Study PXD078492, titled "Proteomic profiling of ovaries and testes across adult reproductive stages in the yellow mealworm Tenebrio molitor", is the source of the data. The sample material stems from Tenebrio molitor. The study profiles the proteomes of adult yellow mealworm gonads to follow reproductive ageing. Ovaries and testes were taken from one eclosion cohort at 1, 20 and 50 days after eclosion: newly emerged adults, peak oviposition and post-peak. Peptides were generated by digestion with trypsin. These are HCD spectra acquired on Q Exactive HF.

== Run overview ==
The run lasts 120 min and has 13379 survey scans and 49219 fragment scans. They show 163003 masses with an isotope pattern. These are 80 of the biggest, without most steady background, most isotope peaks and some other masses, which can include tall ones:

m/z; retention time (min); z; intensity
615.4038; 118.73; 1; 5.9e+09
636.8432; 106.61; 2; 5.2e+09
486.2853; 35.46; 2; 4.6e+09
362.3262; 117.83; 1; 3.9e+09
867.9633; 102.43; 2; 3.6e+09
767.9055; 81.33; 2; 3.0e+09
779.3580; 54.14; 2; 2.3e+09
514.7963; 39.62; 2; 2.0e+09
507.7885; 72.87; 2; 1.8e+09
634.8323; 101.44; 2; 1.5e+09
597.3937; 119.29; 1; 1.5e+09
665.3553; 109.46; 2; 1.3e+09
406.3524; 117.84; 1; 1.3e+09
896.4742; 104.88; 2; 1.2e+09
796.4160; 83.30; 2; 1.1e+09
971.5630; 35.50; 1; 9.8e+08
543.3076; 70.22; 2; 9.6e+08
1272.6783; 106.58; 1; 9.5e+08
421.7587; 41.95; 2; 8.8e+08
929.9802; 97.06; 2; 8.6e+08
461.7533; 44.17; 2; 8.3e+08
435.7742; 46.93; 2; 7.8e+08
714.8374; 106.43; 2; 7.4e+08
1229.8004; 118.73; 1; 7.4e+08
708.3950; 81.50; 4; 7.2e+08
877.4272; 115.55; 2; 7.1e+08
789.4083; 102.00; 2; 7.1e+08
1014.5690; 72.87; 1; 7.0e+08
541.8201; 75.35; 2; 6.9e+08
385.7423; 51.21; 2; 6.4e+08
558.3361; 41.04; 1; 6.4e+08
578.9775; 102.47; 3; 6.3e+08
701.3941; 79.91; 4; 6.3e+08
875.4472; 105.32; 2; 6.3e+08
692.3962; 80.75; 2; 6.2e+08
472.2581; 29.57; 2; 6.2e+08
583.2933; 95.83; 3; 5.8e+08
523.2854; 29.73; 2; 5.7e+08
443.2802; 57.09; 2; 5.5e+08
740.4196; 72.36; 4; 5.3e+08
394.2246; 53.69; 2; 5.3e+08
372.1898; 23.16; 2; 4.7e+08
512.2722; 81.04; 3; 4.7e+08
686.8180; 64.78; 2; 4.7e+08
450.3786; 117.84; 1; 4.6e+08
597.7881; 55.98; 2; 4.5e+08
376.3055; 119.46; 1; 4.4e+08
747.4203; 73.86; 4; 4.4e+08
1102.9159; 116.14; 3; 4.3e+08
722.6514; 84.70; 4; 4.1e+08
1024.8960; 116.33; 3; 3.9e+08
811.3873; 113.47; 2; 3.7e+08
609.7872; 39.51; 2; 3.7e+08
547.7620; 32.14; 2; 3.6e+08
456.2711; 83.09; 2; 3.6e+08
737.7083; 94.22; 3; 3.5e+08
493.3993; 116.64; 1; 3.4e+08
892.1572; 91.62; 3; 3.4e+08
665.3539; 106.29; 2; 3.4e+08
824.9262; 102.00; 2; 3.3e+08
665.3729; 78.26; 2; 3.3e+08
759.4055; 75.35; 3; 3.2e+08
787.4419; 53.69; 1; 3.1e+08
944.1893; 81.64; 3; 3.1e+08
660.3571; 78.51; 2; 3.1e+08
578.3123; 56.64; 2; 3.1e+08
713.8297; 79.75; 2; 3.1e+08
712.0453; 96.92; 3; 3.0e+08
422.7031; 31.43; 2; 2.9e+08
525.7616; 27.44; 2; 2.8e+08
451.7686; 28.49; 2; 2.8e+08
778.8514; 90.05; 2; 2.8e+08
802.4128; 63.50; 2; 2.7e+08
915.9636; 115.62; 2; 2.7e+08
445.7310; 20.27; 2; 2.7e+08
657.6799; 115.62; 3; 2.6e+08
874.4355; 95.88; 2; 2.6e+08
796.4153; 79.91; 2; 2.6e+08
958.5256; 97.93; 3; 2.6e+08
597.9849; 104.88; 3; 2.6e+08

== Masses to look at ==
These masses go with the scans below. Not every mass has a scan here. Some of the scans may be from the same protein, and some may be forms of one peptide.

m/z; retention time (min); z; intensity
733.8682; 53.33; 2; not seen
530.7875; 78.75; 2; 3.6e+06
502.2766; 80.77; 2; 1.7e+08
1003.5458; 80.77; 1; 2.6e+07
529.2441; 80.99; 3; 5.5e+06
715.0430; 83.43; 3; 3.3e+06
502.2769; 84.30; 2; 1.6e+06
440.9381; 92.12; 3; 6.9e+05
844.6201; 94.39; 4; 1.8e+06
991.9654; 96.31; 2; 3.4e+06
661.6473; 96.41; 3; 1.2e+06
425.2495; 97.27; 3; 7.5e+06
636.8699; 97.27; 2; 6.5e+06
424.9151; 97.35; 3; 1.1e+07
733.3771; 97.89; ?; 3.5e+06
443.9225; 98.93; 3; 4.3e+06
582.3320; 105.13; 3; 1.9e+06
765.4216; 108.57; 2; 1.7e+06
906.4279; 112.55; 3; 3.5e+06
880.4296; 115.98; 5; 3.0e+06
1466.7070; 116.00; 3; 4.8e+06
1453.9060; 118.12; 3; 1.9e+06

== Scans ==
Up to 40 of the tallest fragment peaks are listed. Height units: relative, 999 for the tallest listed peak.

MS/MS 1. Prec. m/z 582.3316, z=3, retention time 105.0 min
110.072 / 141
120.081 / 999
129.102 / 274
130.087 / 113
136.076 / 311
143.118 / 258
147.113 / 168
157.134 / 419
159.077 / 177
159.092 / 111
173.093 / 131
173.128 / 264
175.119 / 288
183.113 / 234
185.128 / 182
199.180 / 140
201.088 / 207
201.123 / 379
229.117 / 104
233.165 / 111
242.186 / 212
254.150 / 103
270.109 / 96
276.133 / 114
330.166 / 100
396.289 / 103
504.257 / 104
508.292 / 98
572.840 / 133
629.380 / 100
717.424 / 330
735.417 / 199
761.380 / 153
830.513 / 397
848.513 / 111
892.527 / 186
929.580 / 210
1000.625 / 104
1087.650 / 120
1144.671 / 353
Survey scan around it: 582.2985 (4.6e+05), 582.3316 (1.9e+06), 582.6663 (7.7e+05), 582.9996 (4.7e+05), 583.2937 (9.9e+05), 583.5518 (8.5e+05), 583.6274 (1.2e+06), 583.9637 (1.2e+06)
Assignments: 173.128 (a2) | 175.119 (y1) | 183.113 (b2-H2O) | 201.123 (b2) | 254.150 (b3-H2O) | 330.166 (SEL internal) | 572.840 (y11^2) | 629.380 (y12^2) | 717.424 (y6) | 830.513 (y7) | 929.580 (y8) | 1000.625 (y9) | 1087.650 (y10) | 1144.671 (y11)
Best hit: ISASELGSAVITEALKR
Assignment confidence: near certain
Protein: Acetyl-CoA acetyltransferase, cytosolic (GEV33_004311, A0A8J6LMU5)

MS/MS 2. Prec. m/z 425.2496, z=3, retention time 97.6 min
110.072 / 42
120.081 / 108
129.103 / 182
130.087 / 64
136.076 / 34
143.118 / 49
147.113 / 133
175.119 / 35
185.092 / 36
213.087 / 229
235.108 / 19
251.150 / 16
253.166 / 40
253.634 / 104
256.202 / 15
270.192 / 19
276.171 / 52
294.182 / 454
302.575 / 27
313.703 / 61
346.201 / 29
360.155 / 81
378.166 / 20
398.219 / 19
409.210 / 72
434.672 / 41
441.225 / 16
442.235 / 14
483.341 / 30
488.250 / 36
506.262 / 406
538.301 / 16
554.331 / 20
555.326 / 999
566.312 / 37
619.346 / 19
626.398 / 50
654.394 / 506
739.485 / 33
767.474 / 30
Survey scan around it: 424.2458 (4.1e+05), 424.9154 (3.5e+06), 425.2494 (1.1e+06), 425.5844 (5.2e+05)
Assignments: 120.081 (F immonium) | 129.103 (y1-H2O) | 130.087 (y1-NH3) | 147.113 (y1) | 185.092 (PD-CO internal) | 213.087 (PD internal) | 253.166 (b2-NH3) | 253.634 (y4^2) | 270.192 (b2) | 276.171 (y2-H2O) | 294.182 (y2) | 360.155 (PDF internal) | 409.210 (y3) | 488.250 (y4-H2O) | 506.262 (y4) | 538.301 (b5-NH3) | 555.326 (b5) | 619.346 (y5) | 626.398 (a6) | 654.394 (b6) | 739.485 (a7) | 767.474 (b7)
Best hit: LRLGDVIPDFK picked at isotope +1
Assignment confidence: near certain
Protein: 1-Cys peroxiredoxin (GEV33_013510, A0A8J6H714)

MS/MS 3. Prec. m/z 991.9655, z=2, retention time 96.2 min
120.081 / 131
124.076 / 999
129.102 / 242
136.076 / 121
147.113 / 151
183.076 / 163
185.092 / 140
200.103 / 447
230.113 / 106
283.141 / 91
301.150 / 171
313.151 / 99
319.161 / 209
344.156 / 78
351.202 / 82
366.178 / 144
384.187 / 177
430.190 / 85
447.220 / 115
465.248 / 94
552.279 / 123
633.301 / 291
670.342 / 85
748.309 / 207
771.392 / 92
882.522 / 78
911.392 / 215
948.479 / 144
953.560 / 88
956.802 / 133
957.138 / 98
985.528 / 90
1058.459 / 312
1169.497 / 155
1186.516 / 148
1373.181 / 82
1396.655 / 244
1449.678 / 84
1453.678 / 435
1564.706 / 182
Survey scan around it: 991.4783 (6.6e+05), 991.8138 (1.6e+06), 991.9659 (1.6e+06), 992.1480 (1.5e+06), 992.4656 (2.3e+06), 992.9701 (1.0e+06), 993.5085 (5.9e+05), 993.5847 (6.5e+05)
Assignments: 120.081 (F immonium) | 129.102 (y1-H2O) | 136.076 (Y immonium) | 147.113 (y1) | 183.076 (b2-NH3) | 200.103 (b2) | 230.113 (QT internal) | 283.141 (b3-H2O) | 301.150 (b3) | 319.161 (y3) | 384.187 (b4-H2O) | 430.190 (y4-NH3) | 447.220 (y4) | 552.279 (IQFY internal) | 633.301 (y5) | 911.392 (y7) | 1058.459 (y8) | 1169.497 (y9-NH3) | 1186.516 (y9) | 1396.655 (y11) | 1453.678 (y12) | 1564.706 (y13-NH3)
Best hit: AQTTQGPIQFYDWQGDK
Assignment confidence: near certain
Protein: 1-Cys peroxiredoxin (GEV33_013510, A0A8J6H714)

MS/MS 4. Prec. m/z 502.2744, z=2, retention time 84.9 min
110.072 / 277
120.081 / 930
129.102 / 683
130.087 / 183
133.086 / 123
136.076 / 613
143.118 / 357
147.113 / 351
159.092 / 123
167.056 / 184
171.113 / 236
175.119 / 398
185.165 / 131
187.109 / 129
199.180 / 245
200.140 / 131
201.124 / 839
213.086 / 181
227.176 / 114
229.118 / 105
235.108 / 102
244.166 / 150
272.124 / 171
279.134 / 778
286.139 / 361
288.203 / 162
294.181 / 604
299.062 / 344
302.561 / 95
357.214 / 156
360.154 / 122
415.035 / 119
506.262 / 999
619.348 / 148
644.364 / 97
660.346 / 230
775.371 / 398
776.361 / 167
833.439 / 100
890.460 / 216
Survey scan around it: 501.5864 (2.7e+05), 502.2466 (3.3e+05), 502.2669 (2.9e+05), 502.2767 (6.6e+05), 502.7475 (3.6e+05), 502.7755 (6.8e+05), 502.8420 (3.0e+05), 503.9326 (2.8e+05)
Assignments: 120.081 (F immonium) | 129.102 (y1-H2O) | 130.087 (y1-NH3) | 143.118 (a2) | 147.113 (y1) | 171.113 (b2) | 272.124 (GDV internal) | 286.139 (b3) | 294.181 (y2) | 360.154 (PDF internal) | 506.262 (y4) | 619.348 (y5) | 833.439 (y7) | 890.460 (y8)
Best hit: LGDVIPDFK
Assignment confidence: near certain
Protein: 1-Cys peroxiredoxin (GEV33_013510, A0A8J6H714)

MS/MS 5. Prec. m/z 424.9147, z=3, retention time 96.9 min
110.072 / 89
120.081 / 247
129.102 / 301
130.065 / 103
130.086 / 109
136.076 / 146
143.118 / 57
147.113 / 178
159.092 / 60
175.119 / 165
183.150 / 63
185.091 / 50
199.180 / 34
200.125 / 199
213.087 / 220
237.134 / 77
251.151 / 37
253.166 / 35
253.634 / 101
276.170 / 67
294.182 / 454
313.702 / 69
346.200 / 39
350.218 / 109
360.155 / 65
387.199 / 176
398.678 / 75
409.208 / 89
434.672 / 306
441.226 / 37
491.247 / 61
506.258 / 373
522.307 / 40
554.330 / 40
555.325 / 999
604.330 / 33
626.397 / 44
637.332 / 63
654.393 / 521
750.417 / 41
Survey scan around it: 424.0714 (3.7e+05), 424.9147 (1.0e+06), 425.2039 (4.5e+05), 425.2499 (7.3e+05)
Compared with scan 4, this peptide measures about 269.19 Da heavier. Recurring here: scan 4's y1, y2 and y4. Moved by the same mass: that scan's b3 to 555.325 (b5 here).
Assignments: 120.081 (F immonium) | 129.102 (y1-H2O) | 130.086 (y1-NH3) | 147.113 (y1) | 185.091 (PD-CO internal) | 213.087 (PD internal) | 253.166 (b2-NH3) | 253.634 (y4^2) | 276.170 (y2-H2O) | 294.182 (y2) | 360.155 (PDF internal) | 409.208 (y3) | 506.258 (y4) | 555.325 (b5) | 626.397 (a6) | 654.393 (b6)
Best hit: LRLGDVIPDFK
Assignment confidence: near certain
Protein: 1-Cys peroxiredoxin (GEV33_013510, A0A8J6H714)

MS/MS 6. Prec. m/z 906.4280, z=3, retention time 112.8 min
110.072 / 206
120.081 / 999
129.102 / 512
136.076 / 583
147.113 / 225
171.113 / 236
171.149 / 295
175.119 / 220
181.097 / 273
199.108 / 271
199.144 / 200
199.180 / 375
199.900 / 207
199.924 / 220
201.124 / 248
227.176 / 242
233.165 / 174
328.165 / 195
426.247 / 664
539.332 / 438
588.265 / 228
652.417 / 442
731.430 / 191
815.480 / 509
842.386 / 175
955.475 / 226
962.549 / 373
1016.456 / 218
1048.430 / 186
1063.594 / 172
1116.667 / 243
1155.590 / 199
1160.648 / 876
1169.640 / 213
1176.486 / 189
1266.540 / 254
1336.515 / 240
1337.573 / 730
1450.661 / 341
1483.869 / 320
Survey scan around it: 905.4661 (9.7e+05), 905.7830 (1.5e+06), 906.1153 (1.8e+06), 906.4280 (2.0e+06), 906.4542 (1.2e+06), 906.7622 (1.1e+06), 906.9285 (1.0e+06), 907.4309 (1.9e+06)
Assignments: 129.102 (y1-H2O) | 136.076 (Y immonium) | 147.113 (y1) | 201.124 (b2) | 588.265 (y4) | 1016.456 (y8) | 1155.590 (b11) | 1176.486 (y9) | 1336.515 (y10)
Best hit: LSLPSIKDGEDIIC[Carbamidomethyl]C[Carbamidomethyl]GELEYYDK
Assignment confidence: very likely
Protein: Eukaryotic translation initiation factor 3 subunit D (GEV33_011731, A0A8J6HA73)

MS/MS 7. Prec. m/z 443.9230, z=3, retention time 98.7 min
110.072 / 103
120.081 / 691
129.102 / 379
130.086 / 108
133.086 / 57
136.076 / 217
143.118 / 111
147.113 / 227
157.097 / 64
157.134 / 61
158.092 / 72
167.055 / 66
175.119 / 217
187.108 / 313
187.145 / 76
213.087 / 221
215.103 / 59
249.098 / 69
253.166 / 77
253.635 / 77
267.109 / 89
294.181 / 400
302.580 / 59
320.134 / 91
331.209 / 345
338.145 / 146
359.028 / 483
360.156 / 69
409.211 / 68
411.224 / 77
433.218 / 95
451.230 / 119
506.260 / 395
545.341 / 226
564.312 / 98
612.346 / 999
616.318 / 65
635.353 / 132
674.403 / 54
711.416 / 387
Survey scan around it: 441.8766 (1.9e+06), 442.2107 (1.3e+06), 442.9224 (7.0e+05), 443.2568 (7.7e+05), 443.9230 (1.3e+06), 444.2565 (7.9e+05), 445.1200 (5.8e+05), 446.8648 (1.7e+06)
Assignments: 120.081 (F immonium) | 129.102 (y1-H2O) | 130.086 (y1-NH3) | 147.113 (y1) | 213.087 (PD internal) | 253.166 (b2-NH3) | 253.635 (y4^2) | 294.181 (y2) | 360.156 (PDF internal) | 409.211 (y3) | 506.260 (y4) | 612.346 (b5) | 711.416 (b6)
Best hit: LRLGD[Carbamidomethyl]VIPDFK
Assignment confidence: toss-up
Other candidates: [Carbamidomethyl]-LRLGDVIPDFK (long shot)
Protein: 1-Cys peroxiredoxin (GEV33_013510, A0A8J6H714), if the peptide is right

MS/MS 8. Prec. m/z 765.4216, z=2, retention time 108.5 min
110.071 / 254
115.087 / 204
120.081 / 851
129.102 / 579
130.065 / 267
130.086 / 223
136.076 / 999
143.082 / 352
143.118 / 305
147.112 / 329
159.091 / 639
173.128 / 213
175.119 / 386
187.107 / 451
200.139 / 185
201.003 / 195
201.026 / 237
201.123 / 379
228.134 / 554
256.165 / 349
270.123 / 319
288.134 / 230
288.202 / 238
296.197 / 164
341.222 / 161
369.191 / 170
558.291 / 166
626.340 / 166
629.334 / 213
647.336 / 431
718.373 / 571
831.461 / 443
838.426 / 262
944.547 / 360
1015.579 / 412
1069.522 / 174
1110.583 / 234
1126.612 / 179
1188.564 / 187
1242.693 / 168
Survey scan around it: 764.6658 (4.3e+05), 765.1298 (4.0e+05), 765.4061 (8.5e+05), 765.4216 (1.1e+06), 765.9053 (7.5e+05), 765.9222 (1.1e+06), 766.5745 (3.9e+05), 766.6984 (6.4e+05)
Assignments: 129.102 (y1-H2O) | 130.086 (y1-NH3) | 147.112 (y1) | 159.091 (W immonium) | 270.123 (b2-H2O) | 288.134 (b2) | 369.191 (b3-H2O) | 647.336 (y6) | 718.373 (y7) | 831.461 (y8) | 944.547 (y9) | 1015.579 (y10) | 1126.612 (y11-NH3) | 1242.693 (y12)
Best hit: WTVQALLAGSDQIK
Assignment confidence: near certain
Protein: Eukaryotic translation initiation factor 3 subunit D (GEV33_011731, A0A8J6HA73)

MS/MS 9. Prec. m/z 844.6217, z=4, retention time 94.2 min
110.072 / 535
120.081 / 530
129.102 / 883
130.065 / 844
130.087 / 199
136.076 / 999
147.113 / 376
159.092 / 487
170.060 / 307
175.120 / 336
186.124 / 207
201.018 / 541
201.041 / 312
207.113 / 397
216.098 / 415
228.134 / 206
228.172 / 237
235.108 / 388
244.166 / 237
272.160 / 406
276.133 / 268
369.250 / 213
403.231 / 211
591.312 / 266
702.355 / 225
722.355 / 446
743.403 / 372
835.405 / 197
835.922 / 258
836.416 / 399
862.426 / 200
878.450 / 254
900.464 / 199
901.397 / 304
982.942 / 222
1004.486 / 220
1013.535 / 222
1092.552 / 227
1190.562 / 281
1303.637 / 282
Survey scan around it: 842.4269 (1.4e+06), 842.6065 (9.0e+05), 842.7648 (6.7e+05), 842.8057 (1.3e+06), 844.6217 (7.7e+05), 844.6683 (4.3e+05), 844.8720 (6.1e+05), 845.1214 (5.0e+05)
Assignments: 110.072 (H immonium) | 120.081 (F immonium) | 136.076 (Y immonium) | 175.120 (y1) | 207.113 (a2) | 235.108 (b2) | 591.312 (y5) | 901.397 (y15^2) | 982.942 (y16^2)
Best hit: YASQFGSGSQYAYYHDEDESTFHLVDTTR picked at isotope +1
Assignment confidence: toss-up
Protein: Eukaryotic translation initiation factor 3 subunit D (GEV33_011731, A0A8J6HA73), if the peptide is right

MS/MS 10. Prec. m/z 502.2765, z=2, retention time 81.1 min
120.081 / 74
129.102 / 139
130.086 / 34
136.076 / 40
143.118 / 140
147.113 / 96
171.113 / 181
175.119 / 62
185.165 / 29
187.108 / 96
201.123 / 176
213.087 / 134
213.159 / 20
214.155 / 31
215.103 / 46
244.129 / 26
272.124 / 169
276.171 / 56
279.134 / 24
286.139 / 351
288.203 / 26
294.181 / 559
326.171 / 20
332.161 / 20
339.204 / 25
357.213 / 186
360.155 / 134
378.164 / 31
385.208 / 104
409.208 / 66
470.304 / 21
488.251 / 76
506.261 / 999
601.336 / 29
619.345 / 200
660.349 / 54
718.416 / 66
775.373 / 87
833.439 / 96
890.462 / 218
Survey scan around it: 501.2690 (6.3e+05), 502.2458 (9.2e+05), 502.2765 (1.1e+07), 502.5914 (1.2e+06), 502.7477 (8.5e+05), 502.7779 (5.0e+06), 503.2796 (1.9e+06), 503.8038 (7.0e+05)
Same precursor as scan 4, but 4 min earlier. Recurring here: that scan's b2, b3, y1, y2, y4, y5, y7 and y8.
Assignments: 120.081 (F immonium) | 129.102 (y1-H2O) | 130.086 (y1-NH3) | 143.118 (a2) | 147.113 (y1) | 171.113 (b2) | 185.165 (VI-CO internal) | 187.108 (DV-CO internal) | 213.087 (PD internal) | 213.159 (VI internal) | 215.103 (DV internal) | 272.124 (GDV internal) | 276.171 (y2-H2O) | 286.139 (b3) | 294.181 (y2) | 326.171 (IPD internal) | 357.213 (a4) | 360.155 (PDF internal) | 385.208 (b4) | 409.208 (y3) | 488.251 (y4-H2O) | 506.261 (y4) | 601.336 (y5-H2O) | 619.345 (y5) | 718.416 (y6) | 833.439 (y7) | 890.462 (y8)
Best hit: LGDVIPDFK
Assignment confidence: near certain
Protein: 1-Cys peroxiredoxin (GEV33_013510, A0A8J6H714)

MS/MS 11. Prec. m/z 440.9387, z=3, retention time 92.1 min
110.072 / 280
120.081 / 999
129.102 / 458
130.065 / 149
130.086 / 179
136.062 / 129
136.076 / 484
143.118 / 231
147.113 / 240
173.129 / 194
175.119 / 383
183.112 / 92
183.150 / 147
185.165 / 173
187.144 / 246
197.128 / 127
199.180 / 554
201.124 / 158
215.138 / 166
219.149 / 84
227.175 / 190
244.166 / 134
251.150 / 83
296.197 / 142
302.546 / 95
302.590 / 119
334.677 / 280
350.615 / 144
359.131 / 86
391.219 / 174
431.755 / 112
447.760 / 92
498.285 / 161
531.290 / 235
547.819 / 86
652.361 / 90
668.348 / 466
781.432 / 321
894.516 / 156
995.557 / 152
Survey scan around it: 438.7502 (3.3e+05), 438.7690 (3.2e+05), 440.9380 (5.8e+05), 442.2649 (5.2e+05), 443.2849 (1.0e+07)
Assignments: 110.072 (H immonium) | 173.129 (VT-CO internal) | 175.119 (y1) | 183.112 (VT-H2O internal) | 187.144 (TL-CO internal) | 197.128 (TL-H2O internal) | 199.180 (a2) | 201.124 (VT internal) | 215.138 (TL internal) | 227.175 (b2) | 251.150 (LH internal) | 334.677 (y5^2) | 391.219 (y6^2) | 447.760 (y7^2) | 498.285 (y8^2) | 531.290 (y4) | 547.819 (y9^2) | 668.348 (y5) | 781.432 (y6) | 894.516 (y7) | 995.557 (y8)
Best hit: ILVTLLHNLER
Assignment confidence: near certain
Protein: Acetyl-CoA acetyltransferase, cytosolic (GEV33_004311, A0A8J6LMU5)

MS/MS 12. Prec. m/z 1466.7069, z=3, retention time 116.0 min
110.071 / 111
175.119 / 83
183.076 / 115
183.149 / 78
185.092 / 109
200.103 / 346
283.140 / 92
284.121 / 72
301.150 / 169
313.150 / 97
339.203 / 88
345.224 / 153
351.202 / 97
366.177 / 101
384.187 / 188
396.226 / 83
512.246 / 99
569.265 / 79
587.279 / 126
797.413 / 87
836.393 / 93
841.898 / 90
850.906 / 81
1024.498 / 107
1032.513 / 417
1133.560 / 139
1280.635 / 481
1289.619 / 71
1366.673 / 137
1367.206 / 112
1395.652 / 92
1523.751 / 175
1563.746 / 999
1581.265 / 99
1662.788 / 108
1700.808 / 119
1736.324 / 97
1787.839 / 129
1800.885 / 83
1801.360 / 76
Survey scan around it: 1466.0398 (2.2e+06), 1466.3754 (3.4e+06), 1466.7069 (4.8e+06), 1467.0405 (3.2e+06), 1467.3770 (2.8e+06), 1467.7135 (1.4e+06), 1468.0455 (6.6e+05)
Assignments: 110.071 (H immonium) | 175.119 (y1) | 183.076 (b2-NH3) | 200.103 (b2) | 283.140 (b3-H2O) | 284.121 (b3-NH3) | 301.150 (b3) | 339.203 (PIQ internal) | 345.224 (y3) | 384.187 (b4-H2O) | 396.226 (QGPI internal) | 512.246 (b5-H2O) | 569.265 (b6-H2O) | 587.279 (b6) | 797.413 (b8) | 836.393 (y7) | 841.898 (y15-H2O^2) | 850.906 (y15^2) | 1024.498 (y18^2) | 1032.513 (y9) | 1133.560 (y10) | 1280.635 (y11) | 1366.673 (y24^2) | 1395.652 (y12) | 1523.751 (y26^2) | 1563.746 (y14) | 1581.265 (y27^2) | 1662.788 (y28^2) | 1700.808 (y15) | 1736.324 (y29^2) | 1787.839 (y16)
Best hit: AQTTQGPIQFYDWQGDKWVVLFSHPADFTPVC[Carbamidomethyl]TTELGR picked at isotope +2
Assignment confidence: toss-up
Other candidates: AQTTQGPIQ[Deamidated]FYDWQGDKWVVLFSHPADFTPVC[Carbamidomethyl]TTELGR picked at isotope +1 (toss-up)
Protein: 1-Cys peroxiredoxin (GEV33_013510, A0A8J6H714)

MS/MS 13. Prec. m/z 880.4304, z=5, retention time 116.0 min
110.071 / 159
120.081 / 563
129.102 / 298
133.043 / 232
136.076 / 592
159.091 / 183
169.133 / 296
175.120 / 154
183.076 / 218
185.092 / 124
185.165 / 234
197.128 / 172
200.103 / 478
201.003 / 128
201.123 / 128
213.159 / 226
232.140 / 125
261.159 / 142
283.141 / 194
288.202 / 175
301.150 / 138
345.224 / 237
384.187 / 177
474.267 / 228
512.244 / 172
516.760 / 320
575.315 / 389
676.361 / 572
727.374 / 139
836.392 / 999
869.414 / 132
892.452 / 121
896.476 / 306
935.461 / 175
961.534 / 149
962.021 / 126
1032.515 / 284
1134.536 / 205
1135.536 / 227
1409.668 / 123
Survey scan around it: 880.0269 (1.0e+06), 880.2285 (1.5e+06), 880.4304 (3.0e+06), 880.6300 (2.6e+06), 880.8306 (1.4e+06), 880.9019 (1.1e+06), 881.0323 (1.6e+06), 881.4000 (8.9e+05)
Assignments: 110.071 (H immonium) | 120.081 (F immonium) | 133.043 (C(cam) immonium) | 136.076 (Y immonium) | 159.091 (W immonium) | 169.133 (PV-CO internal) | 175.120 (y1) | 183.076 (b2-NH3) | 185.165 (VL-CO internal) | 197.128 (PV internal) | 200.103 (b2) | 213.159 (VL internal) | 232.140 (y2) | 261.159 (LF internal) | 283.141 (b3-H2O) | 301.150 (b3) | 345.224 (y3) | 384.187 (b4-H2O) | 474.267 (y4) | 512.244 (b5-H2O) | 516.760 (y9^2) | 575.315 (y5) | 676.361 (y6) | 836.392 (y7) | 892.452 (y23^3) | 935.461 (y8) | 1032.515 (y9)
Best hit: AQTTQGPIQFYDWQGDKWVVLFSHPADFTPVC[Carbamidomethyl]TTELGR picked at isotope +2
Assignment confidence: very likely
Protein: 1-Cys peroxiredoxin (GEV33_013510, A0A8J6H714)

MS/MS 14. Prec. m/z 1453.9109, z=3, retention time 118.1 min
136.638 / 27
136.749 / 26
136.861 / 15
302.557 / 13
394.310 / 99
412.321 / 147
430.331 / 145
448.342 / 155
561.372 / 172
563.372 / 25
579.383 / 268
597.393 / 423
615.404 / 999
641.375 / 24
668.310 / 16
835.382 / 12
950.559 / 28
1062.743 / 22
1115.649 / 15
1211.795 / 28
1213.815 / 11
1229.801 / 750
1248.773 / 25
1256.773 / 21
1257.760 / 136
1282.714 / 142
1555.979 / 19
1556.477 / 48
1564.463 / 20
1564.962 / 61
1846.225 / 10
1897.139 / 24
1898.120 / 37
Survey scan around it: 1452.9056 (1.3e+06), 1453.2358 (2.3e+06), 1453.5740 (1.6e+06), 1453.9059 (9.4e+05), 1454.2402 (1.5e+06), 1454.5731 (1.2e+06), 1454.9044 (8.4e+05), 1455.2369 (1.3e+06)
Assignments: none made
Best hit: no reliable match

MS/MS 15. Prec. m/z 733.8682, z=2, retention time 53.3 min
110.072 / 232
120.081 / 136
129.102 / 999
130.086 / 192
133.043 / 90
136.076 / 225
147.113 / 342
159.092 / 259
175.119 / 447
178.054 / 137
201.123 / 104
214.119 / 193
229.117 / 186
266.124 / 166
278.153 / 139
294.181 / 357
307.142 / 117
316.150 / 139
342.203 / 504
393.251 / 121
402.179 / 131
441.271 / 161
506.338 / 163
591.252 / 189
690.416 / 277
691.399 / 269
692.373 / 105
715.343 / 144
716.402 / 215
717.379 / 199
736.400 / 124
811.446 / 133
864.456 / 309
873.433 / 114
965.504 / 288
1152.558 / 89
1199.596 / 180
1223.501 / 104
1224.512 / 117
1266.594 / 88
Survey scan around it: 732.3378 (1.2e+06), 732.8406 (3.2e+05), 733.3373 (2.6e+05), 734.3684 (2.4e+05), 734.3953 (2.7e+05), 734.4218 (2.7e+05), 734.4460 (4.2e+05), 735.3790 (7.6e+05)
Assignments: 120.081 (F immonium) | 129.102 (y1-H2O) | 130.086 (y1-NH3) | 147.113 (y1) | 159.092 (W immonium) | 201.123 (b2) | 316.150 (b3) | 736.400 (y6) | 864.456 (y8) | 965.504 (y9)
Best hit: ISDWTGAAFQDKK
Assignment confidence: near certain
Protein: Eukaryotic translation initiation factor 3 subunit D (GEV33_011731, A0A8J6HA73)

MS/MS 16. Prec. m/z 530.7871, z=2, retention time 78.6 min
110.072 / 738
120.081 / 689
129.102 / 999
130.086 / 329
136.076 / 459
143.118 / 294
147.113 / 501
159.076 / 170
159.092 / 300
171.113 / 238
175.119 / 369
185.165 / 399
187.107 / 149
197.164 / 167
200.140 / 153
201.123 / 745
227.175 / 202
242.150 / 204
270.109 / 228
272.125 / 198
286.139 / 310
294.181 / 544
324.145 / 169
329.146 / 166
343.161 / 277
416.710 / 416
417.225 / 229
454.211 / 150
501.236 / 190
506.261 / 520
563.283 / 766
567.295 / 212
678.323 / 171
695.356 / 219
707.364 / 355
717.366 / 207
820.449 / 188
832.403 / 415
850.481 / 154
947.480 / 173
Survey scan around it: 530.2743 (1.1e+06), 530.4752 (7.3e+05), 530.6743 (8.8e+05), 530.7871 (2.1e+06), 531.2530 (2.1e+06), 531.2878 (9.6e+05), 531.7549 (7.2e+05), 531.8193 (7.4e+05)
Assignments: 120.081 (F immonium) | 129.102 (y1-H2O) | 130.086 (y1-NH3) | 143.118 (a2) | 147.113 (y1) | 171.113 (b2) | 294.181 (y2) | 329.146 (GD[Carbamidomethyl]V internal) | 343.161 (b3) | 506.261 (y4) | 947.480 (y8)
Best hit: LGD[Carbamidomethyl]VIPDFK
Assignment confidence: long shot
Other candidates: LGDVIPD[Carbamidomethyl]FK (long shot)
Protein: 1-Cys peroxiredoxin (GEV33_013510, A0A8J6H714), if the peptide is right

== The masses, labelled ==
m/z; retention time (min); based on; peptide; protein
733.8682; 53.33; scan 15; ISDWTGAAFQDKK; Eukaryotic translation initiation factor 3 subunit D (A0A8J6HA73)
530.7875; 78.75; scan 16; LGD[Carbamidomethyl]VIPDFK (only a guess); 1-Cys peroxiredoxin (A0A8J6H714), if the peptide is right
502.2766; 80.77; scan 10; LGDVIPDFK; 1-Cys peroxiredoxin (A0A8J6H714)
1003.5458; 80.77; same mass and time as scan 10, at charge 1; LGDVIPDFK; 1-Cys peroxiredoxin (A0A8J6H714)
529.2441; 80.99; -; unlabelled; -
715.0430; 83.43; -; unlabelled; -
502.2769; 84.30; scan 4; LGDVIPDFK; 1-Cys peroxiredoxin (A0A8J6H714)
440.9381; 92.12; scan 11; ILVTLLHNLER; Acetyl-CoA acetyltransferase, cytosolic (A0A8J6LMU5)
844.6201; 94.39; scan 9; YASQFGSGSQYAYYHDEDESTFHLVDTTR picked at isotope +1 (uncertain); Eukaryotic translation initiation factor 3 subunit D (A0A8J6HA73), if the peptide is right
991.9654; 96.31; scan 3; AQTTQGPIQFYDWQGDK; 1-Cys peroxiredoxin (A0A8J6H714)
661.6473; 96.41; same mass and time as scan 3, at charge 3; AQTTQGPIQFYDWQGDK; 1-Cys peroxiredoxin (A0A8J6H714)
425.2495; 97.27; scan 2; LRLGDVIPDFK picked at isotope +1; 1-Cys peroxiredoxin (A0A8J6H714)
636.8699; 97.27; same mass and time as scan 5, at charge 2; LRLGDVIPDFK; 1-Cys peroxiredoxin (A0A8J6H714)
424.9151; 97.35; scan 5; LRLGDVIPDFK; 1-Cys peroxiredoxin (A0A8J6H714)
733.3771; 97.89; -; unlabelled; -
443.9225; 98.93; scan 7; LRLGD[Carbamidomethyl]VIPDFK (only a guess); 1-Cys peroxiredoxin (A0A8J6H714), if the peptide is right
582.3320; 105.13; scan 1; ISASELGSAVITEALKR; Acetyl-CoA acetyltransferase, cytosolic (A0A8J6LMU5)
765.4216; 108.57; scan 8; WTVQALLAGSDQIK; Eukaryotic translation initiation factor 3 subunit D (A0A8J6HA73)
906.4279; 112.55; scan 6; LSLPSIKDGEDIIC[Carbamidomethyl]C[Carbamidomethyl]GELEYYDK; Eukaryotic translation initiation factor 3 subunit D (A0A8J6HA73)
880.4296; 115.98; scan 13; AQTTQGPIQFYDWQGDKWVVLFSHPADFTPVC[Carbamidomethyl]TTELGR picked at isotope +2; 1-Cys peroxiredoxin (A0A8J6H714)
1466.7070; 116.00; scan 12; AQTTQGPIQFYDWQGDKWVVLFSHPADFTPVC[Carbamidomethyl]TTELGR picked at isotope +2 (uncertain); 1-Cys peroxiredoxin (A0A8J6H714)
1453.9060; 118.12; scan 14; unlabelled; -

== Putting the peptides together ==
- Scans 1 and 11: 2 peptides of Acetyl-CoA acetyltransferase, cytosolic (GEV33_004311, A0A8J6LMU5). These scans cover residues 25-41 and 354-364 of its 389 residues.
- Scans 2, 3, 4, 5, 10, 12 and 13: 4 peptides of 1-Cys peroxiredoxin (GEV33_013510, A0A8J6H714). These scans cover residues 3-51 of its 224 residues. Scans 7 and 16 may belong here too.
- Scans 6, 8 and 15: 3 peptides of Eukaryotic translation initiation factor 3 subunit D (GEV33_011731, A0A8J6HA73). These scans cover residues 986-998, 1118-1140 and 1372-1385 of its 1495 residues. Scan 9 may belong here too.